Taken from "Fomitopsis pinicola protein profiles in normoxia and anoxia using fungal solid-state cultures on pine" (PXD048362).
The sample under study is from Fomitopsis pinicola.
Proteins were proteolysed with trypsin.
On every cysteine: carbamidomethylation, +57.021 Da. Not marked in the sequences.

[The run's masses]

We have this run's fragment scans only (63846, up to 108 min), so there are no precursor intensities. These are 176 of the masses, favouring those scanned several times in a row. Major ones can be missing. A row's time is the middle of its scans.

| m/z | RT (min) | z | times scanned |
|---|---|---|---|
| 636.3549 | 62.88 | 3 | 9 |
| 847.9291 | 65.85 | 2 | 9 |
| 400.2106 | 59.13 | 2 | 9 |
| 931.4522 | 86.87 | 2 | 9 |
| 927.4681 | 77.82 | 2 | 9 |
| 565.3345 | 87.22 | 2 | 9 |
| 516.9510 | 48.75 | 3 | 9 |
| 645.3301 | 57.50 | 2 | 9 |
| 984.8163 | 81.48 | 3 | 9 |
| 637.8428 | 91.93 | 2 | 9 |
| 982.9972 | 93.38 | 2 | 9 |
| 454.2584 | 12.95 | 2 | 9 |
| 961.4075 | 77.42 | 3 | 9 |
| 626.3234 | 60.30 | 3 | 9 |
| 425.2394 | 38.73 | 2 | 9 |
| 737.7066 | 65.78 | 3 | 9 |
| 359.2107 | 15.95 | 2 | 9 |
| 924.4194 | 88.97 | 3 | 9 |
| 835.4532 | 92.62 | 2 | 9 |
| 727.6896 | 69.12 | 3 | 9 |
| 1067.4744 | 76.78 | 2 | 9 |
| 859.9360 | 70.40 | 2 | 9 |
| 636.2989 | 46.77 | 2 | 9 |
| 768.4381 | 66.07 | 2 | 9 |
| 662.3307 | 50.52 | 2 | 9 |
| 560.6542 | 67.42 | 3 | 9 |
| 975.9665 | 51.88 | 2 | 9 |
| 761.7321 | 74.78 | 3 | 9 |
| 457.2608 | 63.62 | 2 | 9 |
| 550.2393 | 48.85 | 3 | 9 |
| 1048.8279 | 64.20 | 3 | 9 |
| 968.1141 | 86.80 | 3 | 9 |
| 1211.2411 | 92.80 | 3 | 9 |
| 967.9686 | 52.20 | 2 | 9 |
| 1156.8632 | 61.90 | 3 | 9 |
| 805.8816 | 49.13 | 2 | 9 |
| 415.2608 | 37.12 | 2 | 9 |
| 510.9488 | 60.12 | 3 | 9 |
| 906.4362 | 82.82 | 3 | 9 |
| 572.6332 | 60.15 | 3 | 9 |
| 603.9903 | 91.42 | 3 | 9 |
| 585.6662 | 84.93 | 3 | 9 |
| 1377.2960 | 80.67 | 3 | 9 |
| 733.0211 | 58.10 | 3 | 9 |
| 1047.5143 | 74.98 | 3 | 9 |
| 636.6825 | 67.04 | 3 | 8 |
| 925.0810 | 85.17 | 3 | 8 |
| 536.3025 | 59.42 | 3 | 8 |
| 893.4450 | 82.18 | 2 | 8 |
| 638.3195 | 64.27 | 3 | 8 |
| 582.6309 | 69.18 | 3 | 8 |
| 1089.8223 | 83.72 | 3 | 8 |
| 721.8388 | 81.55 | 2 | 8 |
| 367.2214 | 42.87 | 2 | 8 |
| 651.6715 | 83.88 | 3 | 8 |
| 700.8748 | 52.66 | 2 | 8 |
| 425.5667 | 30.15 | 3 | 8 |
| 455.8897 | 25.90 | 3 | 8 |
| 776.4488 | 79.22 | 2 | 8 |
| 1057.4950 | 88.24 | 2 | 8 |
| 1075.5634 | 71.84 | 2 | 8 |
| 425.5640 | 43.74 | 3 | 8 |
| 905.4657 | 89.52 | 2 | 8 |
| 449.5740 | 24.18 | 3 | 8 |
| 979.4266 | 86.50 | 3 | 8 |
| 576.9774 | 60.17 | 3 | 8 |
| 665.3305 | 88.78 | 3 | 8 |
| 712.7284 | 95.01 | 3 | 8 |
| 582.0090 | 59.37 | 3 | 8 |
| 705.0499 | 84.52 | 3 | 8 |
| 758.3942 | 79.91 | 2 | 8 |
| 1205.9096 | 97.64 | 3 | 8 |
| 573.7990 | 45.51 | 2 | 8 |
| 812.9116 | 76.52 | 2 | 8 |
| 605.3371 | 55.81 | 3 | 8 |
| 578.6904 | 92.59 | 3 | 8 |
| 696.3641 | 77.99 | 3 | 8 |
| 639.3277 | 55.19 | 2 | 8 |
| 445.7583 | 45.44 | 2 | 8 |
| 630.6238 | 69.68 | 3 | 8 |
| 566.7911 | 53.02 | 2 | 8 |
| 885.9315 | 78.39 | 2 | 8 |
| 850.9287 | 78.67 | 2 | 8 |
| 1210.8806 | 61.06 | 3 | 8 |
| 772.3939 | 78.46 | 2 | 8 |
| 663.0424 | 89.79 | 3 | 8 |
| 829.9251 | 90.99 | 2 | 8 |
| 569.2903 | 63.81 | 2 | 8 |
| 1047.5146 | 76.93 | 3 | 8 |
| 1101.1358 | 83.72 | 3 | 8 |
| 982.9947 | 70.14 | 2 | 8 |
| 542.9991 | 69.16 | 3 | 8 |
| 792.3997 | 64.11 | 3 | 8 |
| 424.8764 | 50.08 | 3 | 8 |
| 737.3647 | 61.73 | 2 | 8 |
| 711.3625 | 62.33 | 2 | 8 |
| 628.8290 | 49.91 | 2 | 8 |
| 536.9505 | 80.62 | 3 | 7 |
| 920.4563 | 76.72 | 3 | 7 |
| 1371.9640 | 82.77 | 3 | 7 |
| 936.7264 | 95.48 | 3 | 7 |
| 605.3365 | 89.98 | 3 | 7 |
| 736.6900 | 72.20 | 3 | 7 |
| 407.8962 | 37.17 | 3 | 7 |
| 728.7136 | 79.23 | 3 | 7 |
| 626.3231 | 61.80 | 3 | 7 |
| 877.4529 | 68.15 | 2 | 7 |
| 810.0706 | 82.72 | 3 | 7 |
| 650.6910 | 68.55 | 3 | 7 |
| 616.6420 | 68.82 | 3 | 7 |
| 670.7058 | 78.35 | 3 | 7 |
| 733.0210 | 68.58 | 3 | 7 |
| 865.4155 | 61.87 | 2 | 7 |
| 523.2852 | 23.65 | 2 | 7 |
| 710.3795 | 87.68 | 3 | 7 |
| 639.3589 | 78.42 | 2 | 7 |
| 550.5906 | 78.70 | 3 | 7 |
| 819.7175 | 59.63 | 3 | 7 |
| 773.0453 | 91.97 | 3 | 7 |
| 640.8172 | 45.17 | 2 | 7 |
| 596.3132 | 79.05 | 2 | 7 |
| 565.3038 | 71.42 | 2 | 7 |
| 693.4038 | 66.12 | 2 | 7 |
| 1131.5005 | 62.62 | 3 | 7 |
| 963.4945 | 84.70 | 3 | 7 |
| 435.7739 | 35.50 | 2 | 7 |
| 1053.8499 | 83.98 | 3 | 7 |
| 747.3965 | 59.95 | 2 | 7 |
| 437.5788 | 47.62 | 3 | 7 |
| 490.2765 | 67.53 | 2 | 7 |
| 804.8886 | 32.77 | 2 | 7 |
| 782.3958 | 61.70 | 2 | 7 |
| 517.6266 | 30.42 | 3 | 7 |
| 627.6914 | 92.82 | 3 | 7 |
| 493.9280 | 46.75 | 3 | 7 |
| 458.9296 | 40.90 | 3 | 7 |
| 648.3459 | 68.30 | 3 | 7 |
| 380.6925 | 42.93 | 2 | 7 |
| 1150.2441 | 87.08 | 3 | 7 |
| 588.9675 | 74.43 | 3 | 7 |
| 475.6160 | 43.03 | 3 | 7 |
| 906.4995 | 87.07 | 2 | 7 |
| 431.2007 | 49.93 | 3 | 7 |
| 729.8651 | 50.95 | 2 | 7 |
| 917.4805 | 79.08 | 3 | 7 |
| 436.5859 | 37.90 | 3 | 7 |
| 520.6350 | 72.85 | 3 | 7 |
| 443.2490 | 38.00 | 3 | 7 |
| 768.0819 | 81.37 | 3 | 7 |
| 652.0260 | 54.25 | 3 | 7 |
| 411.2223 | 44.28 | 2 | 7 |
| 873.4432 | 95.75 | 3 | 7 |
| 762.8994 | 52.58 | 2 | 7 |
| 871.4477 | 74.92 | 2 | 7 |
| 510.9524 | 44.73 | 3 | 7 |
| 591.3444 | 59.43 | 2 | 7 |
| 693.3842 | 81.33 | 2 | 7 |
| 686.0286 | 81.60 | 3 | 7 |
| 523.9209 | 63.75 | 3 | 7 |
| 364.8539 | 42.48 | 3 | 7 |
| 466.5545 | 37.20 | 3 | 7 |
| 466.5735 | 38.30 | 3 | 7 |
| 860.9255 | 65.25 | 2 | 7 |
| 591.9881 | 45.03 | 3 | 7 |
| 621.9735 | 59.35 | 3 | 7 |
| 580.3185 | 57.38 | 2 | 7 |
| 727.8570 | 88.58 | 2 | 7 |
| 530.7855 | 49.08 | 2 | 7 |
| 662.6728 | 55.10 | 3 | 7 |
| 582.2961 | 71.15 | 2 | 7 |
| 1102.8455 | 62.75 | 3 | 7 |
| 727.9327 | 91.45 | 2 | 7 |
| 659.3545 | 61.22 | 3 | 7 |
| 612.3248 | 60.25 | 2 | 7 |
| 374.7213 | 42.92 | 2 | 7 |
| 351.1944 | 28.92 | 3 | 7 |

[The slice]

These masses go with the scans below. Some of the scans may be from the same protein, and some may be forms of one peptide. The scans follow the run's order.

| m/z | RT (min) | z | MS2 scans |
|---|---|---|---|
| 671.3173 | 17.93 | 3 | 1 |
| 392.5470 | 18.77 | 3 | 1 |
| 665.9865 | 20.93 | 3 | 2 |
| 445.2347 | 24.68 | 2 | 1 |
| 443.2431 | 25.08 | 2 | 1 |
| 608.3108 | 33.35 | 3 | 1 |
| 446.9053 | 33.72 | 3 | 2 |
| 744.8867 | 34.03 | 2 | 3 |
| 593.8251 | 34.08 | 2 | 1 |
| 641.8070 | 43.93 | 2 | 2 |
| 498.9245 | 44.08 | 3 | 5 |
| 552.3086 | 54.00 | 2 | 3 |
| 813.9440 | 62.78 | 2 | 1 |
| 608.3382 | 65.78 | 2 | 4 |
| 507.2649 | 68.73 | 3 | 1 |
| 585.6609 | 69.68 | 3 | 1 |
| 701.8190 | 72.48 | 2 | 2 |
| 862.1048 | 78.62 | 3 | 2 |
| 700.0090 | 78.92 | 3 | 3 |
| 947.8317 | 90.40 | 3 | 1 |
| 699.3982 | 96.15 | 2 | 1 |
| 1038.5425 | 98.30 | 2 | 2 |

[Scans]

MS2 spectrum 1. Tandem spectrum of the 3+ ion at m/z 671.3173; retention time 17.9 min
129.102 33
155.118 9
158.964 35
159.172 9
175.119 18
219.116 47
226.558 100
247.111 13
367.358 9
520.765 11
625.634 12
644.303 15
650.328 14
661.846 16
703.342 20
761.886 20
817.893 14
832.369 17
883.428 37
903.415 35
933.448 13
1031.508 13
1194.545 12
Ion assignments: y1 +R = 175.12; y7 = 703.34; y8 +E = 832.37; y9 +A = 903.42; y10 +K = 1031.51; y12 2+ +KY = 661.85; y14 2+ +AE = 761.89; y16 2+ +NE = 883.43; b2 +M(+15.99)V = 247.11; y15-NH3 2+ = 817.89; a2 = 219.12
Putative peptide: M(+15.99)VNEAEKYKAEDEAAAAR - 0.90
From: Transcriptional coregulator SSA1 (FOMPIDRAFT_1021155, S8ET35, Fomitopsis schrenkii)

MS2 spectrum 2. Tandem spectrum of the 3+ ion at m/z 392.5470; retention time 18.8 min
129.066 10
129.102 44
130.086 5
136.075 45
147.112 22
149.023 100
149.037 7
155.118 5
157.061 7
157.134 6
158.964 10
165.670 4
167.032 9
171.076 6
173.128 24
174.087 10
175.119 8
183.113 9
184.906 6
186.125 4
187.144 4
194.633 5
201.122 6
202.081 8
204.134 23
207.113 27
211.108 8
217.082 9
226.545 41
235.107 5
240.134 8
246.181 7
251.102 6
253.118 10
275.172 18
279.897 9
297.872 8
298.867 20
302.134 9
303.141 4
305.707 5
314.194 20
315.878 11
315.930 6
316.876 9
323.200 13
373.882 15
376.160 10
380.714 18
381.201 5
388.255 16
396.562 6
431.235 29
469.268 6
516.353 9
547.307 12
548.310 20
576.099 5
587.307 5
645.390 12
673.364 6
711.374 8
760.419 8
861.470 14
Ion assignments: y1 +K = 147.11; y2 +G = 204.13; y3 +A = 275.17; y4 +L = 388.26; y4 2+ = 194.63; y5 +K = 516.35; y6 +E = 645.39; y6 2+ = 323.20; y7 +D = 760.42; y7 2+ = 380.71; y8 +T = 861.47; y8 2+ = 431.24; b2 +NS = 202.08; y1-H2O = 129.10; y1-NH3 = 130.09; y2-H2O = 186.13; y6-H2O 2+ = 314.19; a2 = 174.09
Putative peptide: NSLTDEKLAGK - 0.99
From: Transcriptional coregulator SSA1 (FOMPIDRAFT_1021155, S8ET35, Fomitopsis schrenkii)

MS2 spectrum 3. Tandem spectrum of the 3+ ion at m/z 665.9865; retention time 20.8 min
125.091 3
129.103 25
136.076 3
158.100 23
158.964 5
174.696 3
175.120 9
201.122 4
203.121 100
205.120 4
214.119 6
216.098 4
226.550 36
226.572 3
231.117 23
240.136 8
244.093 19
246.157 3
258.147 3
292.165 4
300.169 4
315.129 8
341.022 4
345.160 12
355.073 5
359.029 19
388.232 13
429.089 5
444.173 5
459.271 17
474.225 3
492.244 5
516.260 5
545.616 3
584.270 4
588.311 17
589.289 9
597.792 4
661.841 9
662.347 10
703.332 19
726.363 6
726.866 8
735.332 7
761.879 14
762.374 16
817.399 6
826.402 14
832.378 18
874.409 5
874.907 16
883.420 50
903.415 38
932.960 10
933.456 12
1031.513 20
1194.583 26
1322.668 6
Relative to scan 1, this peptide measures about 15.99 Da lighter. The peaks in common include scan 1's y1, y7, y8, y9, y10, y12 2+, y14 2+ and y16 2+. Moved by the same mass: scan 1's b2 to 231.12.
Ion assignments: y1 +R = 175.12; y2 +A = 246.16; y4 +AA = 388.23; y5 +A = 459.27; y6 +E = 588.31; y7 +D = 703.33; y8 +E = 832.38; y9 +A = 903.42; y10 +K = 1031.51; y10 2+ = 516.26; y11 +Y = 1194.58; y11 2+ = 597.79; y12 +K = 1322.67; y12 2+ = 661.84; y13 2+ +E = 726.36; y14 2+ +A = 761.88; y15 2+ +E = 826.40; y16 2+ +N = 883.42; y17 2+ +V = 932.96; b2 +MV = 231.12; b3 +N = 345.16; y3-NH3 = 300.17; y15-H2O 2+ = 817.40; y16-H2O 2+ = 874.41; y16-NH3 2+ = 874.91; b8-H2O 2+ = 474.23; a2 = 203.12; int VN = 214.12; int NE-CO = 216.10; int EK-H2O = 240.14; int NE = 244.09; int EK = 258.15; int KY = 292.17; int NEA = 315.13; int NEAE = 444.17; int AEKY = 492.24; imm. Y = 136.08; y12 2+ 13C = 662.35; y13 2+ 13C = 726.87; y14 2+ 13C = 762.37; y17 2+ 13C = 933.46
Putative peptide: MVNEAEKYKAEDEAAAAR - 0.99
From: Transcriptional coregulator SSA1 (FOMPIDRAFT_1021155, S8ET35, Fomitopsis schrenkii)

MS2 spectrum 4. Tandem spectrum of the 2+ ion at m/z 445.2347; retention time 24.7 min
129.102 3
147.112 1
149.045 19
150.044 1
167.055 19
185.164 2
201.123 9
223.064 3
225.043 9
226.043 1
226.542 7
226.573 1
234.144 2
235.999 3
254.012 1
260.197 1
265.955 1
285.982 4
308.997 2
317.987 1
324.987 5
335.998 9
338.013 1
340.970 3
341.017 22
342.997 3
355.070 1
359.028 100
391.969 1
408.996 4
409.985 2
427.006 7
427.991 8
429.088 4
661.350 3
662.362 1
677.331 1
Ion assignments: y1 +K = 147.11; y2 +L = 260.20; y6 = 661.35; y1-H2O = 129.10; a2 = 201.12
Putative peptide: DIASNELK - 0.90
From: Heat shock protein 70 (FOMPIDRAFT_1025113, S8DVH0, Fomitopsis schrenkii)

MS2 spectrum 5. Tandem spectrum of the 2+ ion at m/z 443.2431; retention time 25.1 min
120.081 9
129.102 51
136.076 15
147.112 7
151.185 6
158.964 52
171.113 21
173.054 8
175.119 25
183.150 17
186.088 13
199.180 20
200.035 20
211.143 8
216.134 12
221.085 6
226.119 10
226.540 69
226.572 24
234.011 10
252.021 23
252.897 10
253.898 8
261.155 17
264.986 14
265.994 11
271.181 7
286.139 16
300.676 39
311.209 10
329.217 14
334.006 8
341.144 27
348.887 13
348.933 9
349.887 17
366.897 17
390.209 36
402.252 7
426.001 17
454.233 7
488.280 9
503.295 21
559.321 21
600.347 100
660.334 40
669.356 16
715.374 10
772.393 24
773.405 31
Ion assignments: y1 +R = 175.12; y3 +TN = 390.21; y4 +I = 503.30; y5 +P = 600.35; y5 2+ = 300.68; y6 +D = 715.37; y7 +G = 772.39; b2 +LG = 171.11; b3 +D = 286.14
Putative peptide: LGDPITNR - 0.99
From: Heat shock protein 70 (FOMPIDRAFT_1025113, S8DVH0, Fomitopsis schrenkii)

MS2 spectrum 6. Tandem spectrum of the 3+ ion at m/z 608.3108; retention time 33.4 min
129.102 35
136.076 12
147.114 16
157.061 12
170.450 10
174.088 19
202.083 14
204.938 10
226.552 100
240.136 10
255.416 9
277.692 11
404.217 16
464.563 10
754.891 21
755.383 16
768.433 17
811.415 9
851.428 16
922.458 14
Against scan 2, this peptide measures about 647.29 Da heavier. Shared peaks include that scan's b2 and y1. Moved by the same mass, divided by the ion's charge: scan 2's y2 to 851.43 (y8 here), y3 to 922.46 (y9 here), y8 2+ to 754.89 (y14 2+ here).
Ion assignments: y1 +K = 147.11; y4 +AAD = 404.22; y8 = 851.43; y9 +A = 922.46; y14 2+ = 754.89; y15 2+ +L = 811.42; b2 +NS = 202.08; y1-H2O = 129.10; a2 = 174.09
Putative peptide: NSLTDEKLAGKFDAADK - 0.90
From: Transcriptional coregulator SSA1 (FOMPIDRAFT_1021155, S8ET35, Fomitopsis schrenkii)

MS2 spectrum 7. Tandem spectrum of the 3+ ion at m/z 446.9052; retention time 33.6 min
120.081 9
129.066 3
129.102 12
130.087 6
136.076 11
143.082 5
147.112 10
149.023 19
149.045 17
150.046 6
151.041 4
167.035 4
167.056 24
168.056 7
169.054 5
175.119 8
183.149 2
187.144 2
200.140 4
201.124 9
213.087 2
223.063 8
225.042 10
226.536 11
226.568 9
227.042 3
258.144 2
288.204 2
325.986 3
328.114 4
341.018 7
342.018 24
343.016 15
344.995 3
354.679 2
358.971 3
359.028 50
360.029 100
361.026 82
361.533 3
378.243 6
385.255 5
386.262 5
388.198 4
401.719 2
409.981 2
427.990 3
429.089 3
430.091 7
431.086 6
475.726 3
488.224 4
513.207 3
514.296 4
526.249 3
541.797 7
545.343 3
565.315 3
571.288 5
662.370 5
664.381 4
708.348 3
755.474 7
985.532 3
Ion assignments: y1 +R = 175.12; y2 +I = 288.20; y4 +EK = 545.34; y6 +PL = 755.47; y6 2+ = 378.24; y8 +DD = 985.53; y9 2+ +P = 541.80; y9 3+ = 361.53; b2 +AA = 143.08; y3-NH3 2+ = 200.14
Putative peptide: AANPDDPLEKIR - 0.90
From: SURF4-domain-containing protein (FOMPIDRAFT_1025053, S8DWD9, Fomitopsis schrenkii)

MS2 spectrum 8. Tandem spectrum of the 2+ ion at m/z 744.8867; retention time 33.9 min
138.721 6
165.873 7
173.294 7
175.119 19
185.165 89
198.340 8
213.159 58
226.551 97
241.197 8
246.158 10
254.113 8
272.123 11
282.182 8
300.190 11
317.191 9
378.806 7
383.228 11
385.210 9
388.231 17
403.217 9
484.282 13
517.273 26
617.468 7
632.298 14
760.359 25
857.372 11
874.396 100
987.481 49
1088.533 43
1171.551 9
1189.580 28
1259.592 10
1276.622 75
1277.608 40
Ion assignments: y1 +R = 175.12; y2 +A = 246.16; y3 +A = 317.19; y4 +A = 388.23; y5 +E = 517.27; y6 +D = 632.30; y7 +Q = 760.36; y8 +N = 874.40; y9 +L = 987.48; y10 +T = 1088.53; y11 +T = 1189.58; y12 +S = 1276.62; b2 +VL = 213.16; b3 +S = 300.19; y8-NH3 = 857.37; y12-NH3 = 1259.59; b3-H2O = 282.18; b4-H2O = 383.23; b5-H2O = 484.28; a2 = 185.17; int EAA-H2O = 254.11; int EAA = 272.12; int LSTT = 403.22
Putative peptide: VLSTTLNQDEAAAR - 0.99
From: Heat shock protein 70 (FOMPIDRAFT_1025113, S8DVH0, Fomitopsis schrenkii)

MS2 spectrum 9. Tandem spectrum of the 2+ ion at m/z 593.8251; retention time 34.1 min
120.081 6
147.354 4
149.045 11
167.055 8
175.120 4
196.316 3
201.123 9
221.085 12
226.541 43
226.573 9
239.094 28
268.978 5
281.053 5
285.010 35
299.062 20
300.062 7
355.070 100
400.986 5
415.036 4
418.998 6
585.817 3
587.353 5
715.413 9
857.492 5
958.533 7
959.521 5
Ion assignments: y1 +R = 175.12; y5 = 587.35; y6 +Q = 715.41; y8 +AA = 857.49; y9 +T = 958.53; a2 = 201.12
Putative peptide: EVTAAQAELVR - 0.90
From: Autophagy-related protein (FOMPIDRAFT_1052802, S8DWF5, Fomitopsis schrenkii)

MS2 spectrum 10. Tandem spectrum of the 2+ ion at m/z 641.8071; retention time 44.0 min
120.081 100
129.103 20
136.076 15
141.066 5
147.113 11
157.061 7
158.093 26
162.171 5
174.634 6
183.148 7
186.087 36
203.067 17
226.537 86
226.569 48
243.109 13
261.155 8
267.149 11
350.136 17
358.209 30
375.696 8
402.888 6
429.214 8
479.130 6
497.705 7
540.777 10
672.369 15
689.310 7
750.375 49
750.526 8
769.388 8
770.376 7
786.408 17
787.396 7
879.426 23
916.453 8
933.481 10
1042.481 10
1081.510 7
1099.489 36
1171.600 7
Ion assignments: y1 +K = 147.11; y2 +N = 261.16; y3 +P = 358.21; y6 +GKE = 672.37; y7 +N = 786.41; y8 +F = 933.48; y9 2+ +F = 540.78; b2 +SD = 203.07; b3 +F = 350.14; y1-H2O = 129.10; y7-NH3 = 769.39; y8-NH3 = 916.45; imm. F = 120.08
Putative peptide: SDFFNGKEPNK - 0.99
From: Transcriptional coregulator SSA1 (FOMPIDRAFT_1021155, S8ET35, Fomitopsis schrenkii)

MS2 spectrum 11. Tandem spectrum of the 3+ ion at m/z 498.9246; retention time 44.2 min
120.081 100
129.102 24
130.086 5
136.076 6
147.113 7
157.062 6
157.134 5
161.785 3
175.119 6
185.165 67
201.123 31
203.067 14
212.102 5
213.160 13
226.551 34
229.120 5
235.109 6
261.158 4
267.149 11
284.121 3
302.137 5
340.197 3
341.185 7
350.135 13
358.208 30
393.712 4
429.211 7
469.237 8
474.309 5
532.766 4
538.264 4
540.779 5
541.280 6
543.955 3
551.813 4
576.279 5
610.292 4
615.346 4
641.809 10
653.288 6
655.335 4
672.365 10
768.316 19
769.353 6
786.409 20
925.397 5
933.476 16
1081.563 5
Against scan 10, the neutral mass is about 212.15 Da heavier. Shared peaks include that scan's y1, y2, y3, y6, y7, y8 and y9 2+.
Ion assignments: y1 +K = 147.11; y2 +N = 261.16; y3 +P = 358.21; y5 +KE = 615.35; y6 +G = 672.37; y7 +N = 786.41; y7 2+ = 393.71; y8 +F = 933.48; y9 2+ +F = 540.78; y11 2+ +SD = 641.81; b2 +LV = 213.16; y1-H2O = 129.10; y1-NH3 = 130.09; y3-H2O = 340.20; y3-NH3 = 341.19; y4-H2O = 469.24; y6-NH3 = 655.34; a2 = 185.17; int SD = 203.07; int PN = 212.10; int VSD = 302.14; int SDF = 350.14; int NGKE = 429.21; imm. F = 120.08; y9 2+ 13C = 541.28
Putative peptide: LVSDFFNGKEPNK - 0.99
From: Transcriptional coregulator SSA1 (FOMPIDRAFT_1021155, S8ET35, Fomitopsis schrenkii)

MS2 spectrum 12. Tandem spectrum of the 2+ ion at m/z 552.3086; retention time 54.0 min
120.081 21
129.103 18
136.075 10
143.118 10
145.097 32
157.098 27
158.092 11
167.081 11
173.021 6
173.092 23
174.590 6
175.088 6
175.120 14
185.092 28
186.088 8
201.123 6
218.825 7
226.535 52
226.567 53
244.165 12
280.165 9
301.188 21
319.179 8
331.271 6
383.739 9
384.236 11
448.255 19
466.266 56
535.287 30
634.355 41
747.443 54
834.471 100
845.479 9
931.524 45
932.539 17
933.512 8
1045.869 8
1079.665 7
Ion assignments: y2 +PK = 244.17; y3 +G = 301.19; y4 +F = 448.26; y5 +S = 535.29; y6 +V = 634.36; y7 +L = 747.44; y8 +S = 834.47; y9 +P = 931.52; y9 2+ = 466.27; b2 +AT = 173.09; y1-H2O = 129.10; a2 = 145.10; int PS-CO = 157.10; int PS-H2O = 167.08; int PS = 185.09; int SL = 201.12; imm. F = 120.08
Putative peptide: ATPSLVSFGPK - 0.99
From: Heat shock protein 70 (FOMPIDRAFT_1025113, S8DVH0, Fomitopsis schrenkii)

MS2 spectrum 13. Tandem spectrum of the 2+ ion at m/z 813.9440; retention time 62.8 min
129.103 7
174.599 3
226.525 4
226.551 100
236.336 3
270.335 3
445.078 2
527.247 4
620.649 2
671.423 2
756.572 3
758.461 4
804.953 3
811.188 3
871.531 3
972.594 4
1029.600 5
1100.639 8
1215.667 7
Ion assignments: y6 = 671.42; y7 +S = 758.46; y8 +I = 871.53; y9 +T = 972.59; y10 +G = 1029.60; y11 +A = 1100.64; y12 +D = 1215.67; b5 = 527.25; precursor-H2O 2+ = 804.95
Putative peptide: (-17.03)-QATKDAGTISGLNVLR - 0.90
From: Transcriptional coregulator SSA1 (FOMPIDRAFT_1021155, S8ET35, Fomitopsis schrenkii)

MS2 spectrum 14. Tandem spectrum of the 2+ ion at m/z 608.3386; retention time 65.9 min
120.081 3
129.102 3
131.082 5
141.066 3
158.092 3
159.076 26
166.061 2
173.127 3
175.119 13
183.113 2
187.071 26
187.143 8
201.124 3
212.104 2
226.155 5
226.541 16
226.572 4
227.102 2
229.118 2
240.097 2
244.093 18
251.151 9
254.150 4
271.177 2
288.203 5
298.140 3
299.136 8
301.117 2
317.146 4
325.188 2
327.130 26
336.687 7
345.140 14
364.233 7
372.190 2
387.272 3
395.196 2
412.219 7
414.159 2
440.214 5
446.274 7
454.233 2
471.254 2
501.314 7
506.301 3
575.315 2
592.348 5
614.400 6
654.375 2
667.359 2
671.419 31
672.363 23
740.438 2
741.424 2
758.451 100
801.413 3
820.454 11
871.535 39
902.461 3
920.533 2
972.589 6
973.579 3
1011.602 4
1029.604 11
Compared with scan 13, the neutral mass is about 411.21 Da lighter. Recurring here: that scan's y6, y7, y8, y9 and y10.
Ion assignments: y1 +R = 175.12; y2 +L = 288.20; y3 +V = 387.27; y4 +N = 501.31; y5 +L = 614.40; y6 +G = 671.42; y7 +S = 758.45; y8 +I = 871.54; y9 +T = 972.59; y10 +G = 1029.60; b2 +DA = 187.07; b3 +G = 244.09; b4 +T = 345.14; y1-NH3 = 158.09; y2-NH3 = 271.18; y7-H2O = 740.44; y7-NH3 = 741.42; y10-H2O = 1011.60; y10-H2O 2+ = 506.30; b4-H2O = 327.13; b5-H2O = 440.21; a2 = 159.08; a4 = 317.15; int IS-CO = 173.13; int IS-H2O = 183.11; int IS = 201.12; int SGLN = 372.19
Putative peptide: DAGTISGLNVLR - 0.99
From: Transcriptional coregulator SSA1 (FOMPIDRAFT_1021155, S8ET35, Fomitopsis schrenkii)
Probable second peptide in the scan: LHIVELDVTEPEASIR (3+), giving b2 = 251.15; b3 = 364.23; y4 = 446.27; y5 = 575.32; b5 = 592.35; y6 = 672.36; y7 = 801.41; b7 = 820.45; y8 = 902.46

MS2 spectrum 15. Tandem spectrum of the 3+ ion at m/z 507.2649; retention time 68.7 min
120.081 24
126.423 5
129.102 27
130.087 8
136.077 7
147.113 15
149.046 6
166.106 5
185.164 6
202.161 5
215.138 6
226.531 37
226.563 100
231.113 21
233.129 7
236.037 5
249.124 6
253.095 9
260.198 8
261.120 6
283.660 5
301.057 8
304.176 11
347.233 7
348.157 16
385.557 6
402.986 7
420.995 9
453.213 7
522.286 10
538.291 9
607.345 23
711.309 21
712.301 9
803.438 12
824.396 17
Ion assignments: y1 +K = 147.11; y2 +I = 260.20; y3 +S = 347.23; y5 +PY = 607.35; y5 2+ = 304.18; y9 2+ = 522.29; y1-H2O = 129.10; y1-NH3 = 130.09; b6-H2O = 711.31; b7-H2O = 824.40; a2 = 249.12; int PYS = 348.16; int SLHD = 453.21; imm. F = 120.08; imm. Y = 136.08
Putative peptide: EFSLHDIAPYSIK - 0.90
From: Heat shock protein 70 (FOMPIDRAFT_1025113, S8DVH0, Fomitopsis schrenkii)

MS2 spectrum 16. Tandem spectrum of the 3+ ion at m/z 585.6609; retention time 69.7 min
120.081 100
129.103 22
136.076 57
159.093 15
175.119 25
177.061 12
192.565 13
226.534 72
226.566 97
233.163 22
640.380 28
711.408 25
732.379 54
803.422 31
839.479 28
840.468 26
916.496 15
Ion assignments: y1 +R = 175.12; y6 = 732.38; y7 +A = 803.42; y8 +I = 916.50; b6 = 640.38; b7 +A = 711.41; b8 +Q = 839.48
Putative peptide: RALLDAAQIAGLNCLR - 0.90
From: Heat shock protein 70 (FOMPIDRAFT_1025113, S8DVH0, Fomitopsis schrenkii)

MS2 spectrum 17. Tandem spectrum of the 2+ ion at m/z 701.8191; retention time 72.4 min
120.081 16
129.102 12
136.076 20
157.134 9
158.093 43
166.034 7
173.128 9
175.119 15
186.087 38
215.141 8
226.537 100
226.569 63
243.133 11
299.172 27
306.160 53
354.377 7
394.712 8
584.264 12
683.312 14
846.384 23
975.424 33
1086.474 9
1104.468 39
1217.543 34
Ion assignments: y1 +R = 175.12; y2 +M = 306.16; y5 +VYD = 683.31; y6 +Y = 846.38; y7 +E = 975.42; y8 +E = 1104.47; y9 +L = 1217.54; b2 +NA = 186.09; b3 +L = 299.17; a2 = 158.09; int LE-CO = 215.14; int LE = 243.13; imm. Y = 136.08
Putative peptide: NALEEYVYDMR - 0.99
From: Heat shock protein 70 (FOMPIDRAFT_1025113, S8DVH0, Fomitopsis schrenkii)

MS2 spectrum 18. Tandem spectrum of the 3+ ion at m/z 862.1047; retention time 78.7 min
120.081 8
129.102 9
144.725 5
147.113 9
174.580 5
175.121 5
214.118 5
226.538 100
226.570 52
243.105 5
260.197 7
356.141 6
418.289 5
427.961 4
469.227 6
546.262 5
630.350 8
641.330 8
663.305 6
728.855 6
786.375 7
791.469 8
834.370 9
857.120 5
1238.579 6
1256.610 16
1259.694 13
Ion assignments: y1 +K = 147.11; y2 +L = 260.20; y7 = 791.47; y11 = 1259.69; y11 2+ = 630.35; b2 +VN = 214.12; b7 = 834.37; b9 2+ +KE = 546.26; b10 +F = 1238.58; b11 2+ +S = 663.31; y1-H2O = 129.10; int PEEI = 469.23; imm. F = 120.08
Putative peptide: VNYRGEDKEFSPEEISSMILLK - 0.90
From: Transcriptional coregulator SSA1 (FOMPIDRAFT_1021155, S8ET35, Fomitopsis schrenkii)

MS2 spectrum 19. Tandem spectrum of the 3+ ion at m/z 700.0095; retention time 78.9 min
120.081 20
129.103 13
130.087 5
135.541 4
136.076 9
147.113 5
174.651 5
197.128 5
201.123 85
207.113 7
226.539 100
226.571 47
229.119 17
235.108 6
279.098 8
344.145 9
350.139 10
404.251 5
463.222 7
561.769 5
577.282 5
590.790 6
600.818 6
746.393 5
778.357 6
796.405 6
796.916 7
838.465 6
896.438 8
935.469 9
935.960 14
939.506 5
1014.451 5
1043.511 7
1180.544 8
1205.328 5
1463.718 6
Ion assignments: y1 +K = 147.11; y3 +KE = 404.25; y7 = 896.44; y8 +F = 1043.51; y9 +H = 1180.54; y9 2+ = 590.79; y13 2+ = 796.41; y15 2+ +DY = 935.47; b2 +DI = 229.12; b3 +D = 344.15; y1-H2O = 129.10; y1-NH3 = 130.09; a2 = 201.12; int YA-CO = 207.11; int YA = 235.11; int DY = 279.10; int IDYA = 463.22; imm. F = 120.08; imm. Y = 136.08
Putative peptide: DIDYALVQHFSEEFKEK - 0.99
From: Heat shock protein 70 (FOMPIDRAFT_1025113, S8DVH0, Fomitopsis schrenkii)

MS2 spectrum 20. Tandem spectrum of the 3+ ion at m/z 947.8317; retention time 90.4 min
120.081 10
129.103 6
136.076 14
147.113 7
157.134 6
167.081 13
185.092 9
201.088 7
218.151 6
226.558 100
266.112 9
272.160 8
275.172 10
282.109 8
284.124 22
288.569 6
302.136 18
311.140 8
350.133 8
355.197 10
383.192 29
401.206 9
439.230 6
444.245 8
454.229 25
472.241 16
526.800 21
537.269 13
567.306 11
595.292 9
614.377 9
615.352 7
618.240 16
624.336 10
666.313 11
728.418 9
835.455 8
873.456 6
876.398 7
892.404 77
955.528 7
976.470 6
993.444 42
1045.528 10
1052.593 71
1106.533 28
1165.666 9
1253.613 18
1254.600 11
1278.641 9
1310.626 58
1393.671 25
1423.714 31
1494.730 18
Ion assignments: y1 +K = 147.11; y2 +A = 218.15; y5 +PWI = 614.38; y6 +N = 728.42; y9 +GGI = 955.53; y10 +P = 1052.59; y10 2+ = 526.80; y11 +L = 1165.67; b8 2+ = 472.24; b11 +TYA = 1278.64; b12 +D = 1393.67; y1-H2O = 129.10; b2-H2O 2+ = 120.08; b10-H2O 2+ = 595.29; int ADP = 284.12; int YAD = 350.13; int PGGIN = 439.23; imm. Y = 136.08
Putative peptide: KQPFEIEATYADPSVLPGGINPWIAK - 0.90
From: Heat shock protein 70 (FOMPIDRAFT_1025113, S8DVH0, Fomitopsis schrenkii)
Probable second peptide in the scan: EATVALGFLTPEEFDQK (2+), giving b2 = 201.09; y2 = 275.17; b3 = 302.14; b4 = 401.21; y4 = 537.27; y5 = 666.31; y7 = 892.40; y9 = 1106.53; y10 = 1253.61; y11 = 1310.63; y12 = 1423.71

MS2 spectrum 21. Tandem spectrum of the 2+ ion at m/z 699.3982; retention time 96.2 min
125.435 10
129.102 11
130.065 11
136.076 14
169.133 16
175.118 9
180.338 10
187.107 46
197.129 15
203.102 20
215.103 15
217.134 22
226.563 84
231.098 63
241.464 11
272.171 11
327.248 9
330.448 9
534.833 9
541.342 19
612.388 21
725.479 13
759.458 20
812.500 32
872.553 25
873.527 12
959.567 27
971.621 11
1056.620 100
Ion assignments: y7 = 759.46; y8 +L = 872.55; y9 +V = 971.62; y10 2+ +P = 534.83; b2 +DV = 215.10; y1-H2O = 129.10; a2 = 187.11
Putative peptide: DVDPVLTAVEVLK - 0.90
From: Heat shock protein 70 (FOMPIDRAFT_1025113, S8DVH0, Fomitopsis schrenkii)

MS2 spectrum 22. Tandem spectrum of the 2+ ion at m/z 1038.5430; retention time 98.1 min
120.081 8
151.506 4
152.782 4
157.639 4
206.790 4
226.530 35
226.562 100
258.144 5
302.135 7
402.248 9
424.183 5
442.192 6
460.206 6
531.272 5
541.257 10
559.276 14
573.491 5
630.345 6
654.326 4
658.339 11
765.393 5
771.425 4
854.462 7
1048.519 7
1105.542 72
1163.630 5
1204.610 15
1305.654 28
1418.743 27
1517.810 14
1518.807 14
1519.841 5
Ion assignments: y3 +VQR = 402.25; y6 +FTD = 765.39; y9 +PGW = 1105.54; y10 +V = 1204.61; y11 +T = 1305.65; y12 +I = 1418.74; y13 +V = 1517.81; b3 +TGV = 258.14; b5 +SD = 460.21; b6 +V = 559.28; b7 +V = 658.34; b8 +I = 771.43; b5-H2O = 442.19; b6-H2O = 541.26; b9-H2O = 854.46; a7 = 630.35; int VSD = 302.14; imm. F = 120.08; y13 13C = 1518.81
Putative peptide: TGVSDVVITVPGWFTDVQR - 0.99
From: Heat shock protein 70 (FOMPIDRAFT_1025113, S8DVH0, Fomitopsis schrenkii)

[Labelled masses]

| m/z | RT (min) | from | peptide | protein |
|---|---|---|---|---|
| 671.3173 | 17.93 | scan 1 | M(+15.99)VNEAEKYKAEDEAAAAR | Transcriptional coregulator SSA1 (S8ET35) |
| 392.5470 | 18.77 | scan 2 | NSLTDEKLAGK | Transcriptional coregulator SSA1 (S8ET35) |
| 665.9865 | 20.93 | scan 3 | MVNEAEKYKAEDEAAAAR | Transcriptional coregulator SSA1 (S8ET35) |
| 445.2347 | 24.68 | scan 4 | DIASNELK | Heat shock protein 70 (S8DVH0) |
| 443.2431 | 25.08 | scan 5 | LGDPITNR | Heat shock protein 70 (S8DVH0) |
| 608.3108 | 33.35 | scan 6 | NSLTDEKLAGKFDAADK | Transcriptional coregulator SSA1 (S8ET35) |
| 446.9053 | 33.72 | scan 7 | AANPDDPLEKIR | SURF4-domain-containing protein (S8DWD9) |
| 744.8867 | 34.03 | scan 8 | VLSTTLNQDEAAAR | Heat shock protein 70 (S8DVH0) |
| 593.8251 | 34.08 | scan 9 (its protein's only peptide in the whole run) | EVTAAQAELVR | Autophagy-related protein (S8DWF5) (rests on one peptide) |
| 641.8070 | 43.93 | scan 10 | SDFFNGKEPNK | Transcriptional coregulator SSA1 (S8ET35) |
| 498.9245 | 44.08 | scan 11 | LVSDFFNGKEPNK | Transcriptional coregulator SSA1 (S8ET35) |
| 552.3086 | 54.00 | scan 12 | ATPSLVSFGPK | Heat shock protein 70 (S8DVH0) |
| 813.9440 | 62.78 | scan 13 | (-17.03)-QATKDAGTISGLNVLR | Transcriptional coregulator SSA1 (S8ET35) |
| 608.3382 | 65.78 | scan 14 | DAGTISGLNVLR | Transcriptional coregulator SSA1 (S8ET35) |
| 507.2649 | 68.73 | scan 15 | EFSLHDIAPYSIK | Heat shock protein 70 (S8DVH0) |
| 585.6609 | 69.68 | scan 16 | RALLDAAQIAGLNCLR | Heat shock protein 70 (S8DVH0) |
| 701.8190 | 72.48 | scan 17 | NALEEYVYDMR | Heat shock protein 70 (S8DVH0) |
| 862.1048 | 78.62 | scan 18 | VNYRGEDKEFSPEEISSMILLK | Transcriptional coregulator SSA1 (S8ET35) |
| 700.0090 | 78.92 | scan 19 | DIDYALVQHFSEEFKEK | Heat shock protein 70 (S8DVH0) |
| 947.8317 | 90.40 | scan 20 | KQPFEIEATYADPSVLPGGINPWIAK | Heat shock protein 70 (S8DVH0) |
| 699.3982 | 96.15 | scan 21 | DVDPVLTAVEVLK | Heat shock protein 70 (S8DVH0) |
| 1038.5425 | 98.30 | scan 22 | TGVSDVVITVPGWFTDVQR | Heat shock protein 70 (S8DVH0) |

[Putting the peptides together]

- Scans 1, 2, 3, 6, 10, 11, 13, 14 and 18: 8 peptides of Transcriptional coregulator SSA1 (FOMPIDRAFT_1021155, S8ET35, Fomitopsis schrenkii). These scans cover residues 104-125, 155-170, 348-360, 517-534 and 550-566 of its 653 residues.
- Scans 4, 5, 8, 12, 15, 16, 17, 19, 20, 21 and 22: 11 peptides of Heat shock protein 70 (FOMPIDRAFT_1025113, S8DVH0, Fomitopsis schrenkii). These scans cover residues 34-44, 127-169, 234-250, 360-373, 390-402, 438-463, 570-580, 633-640 and 707-719 of its 782 residues.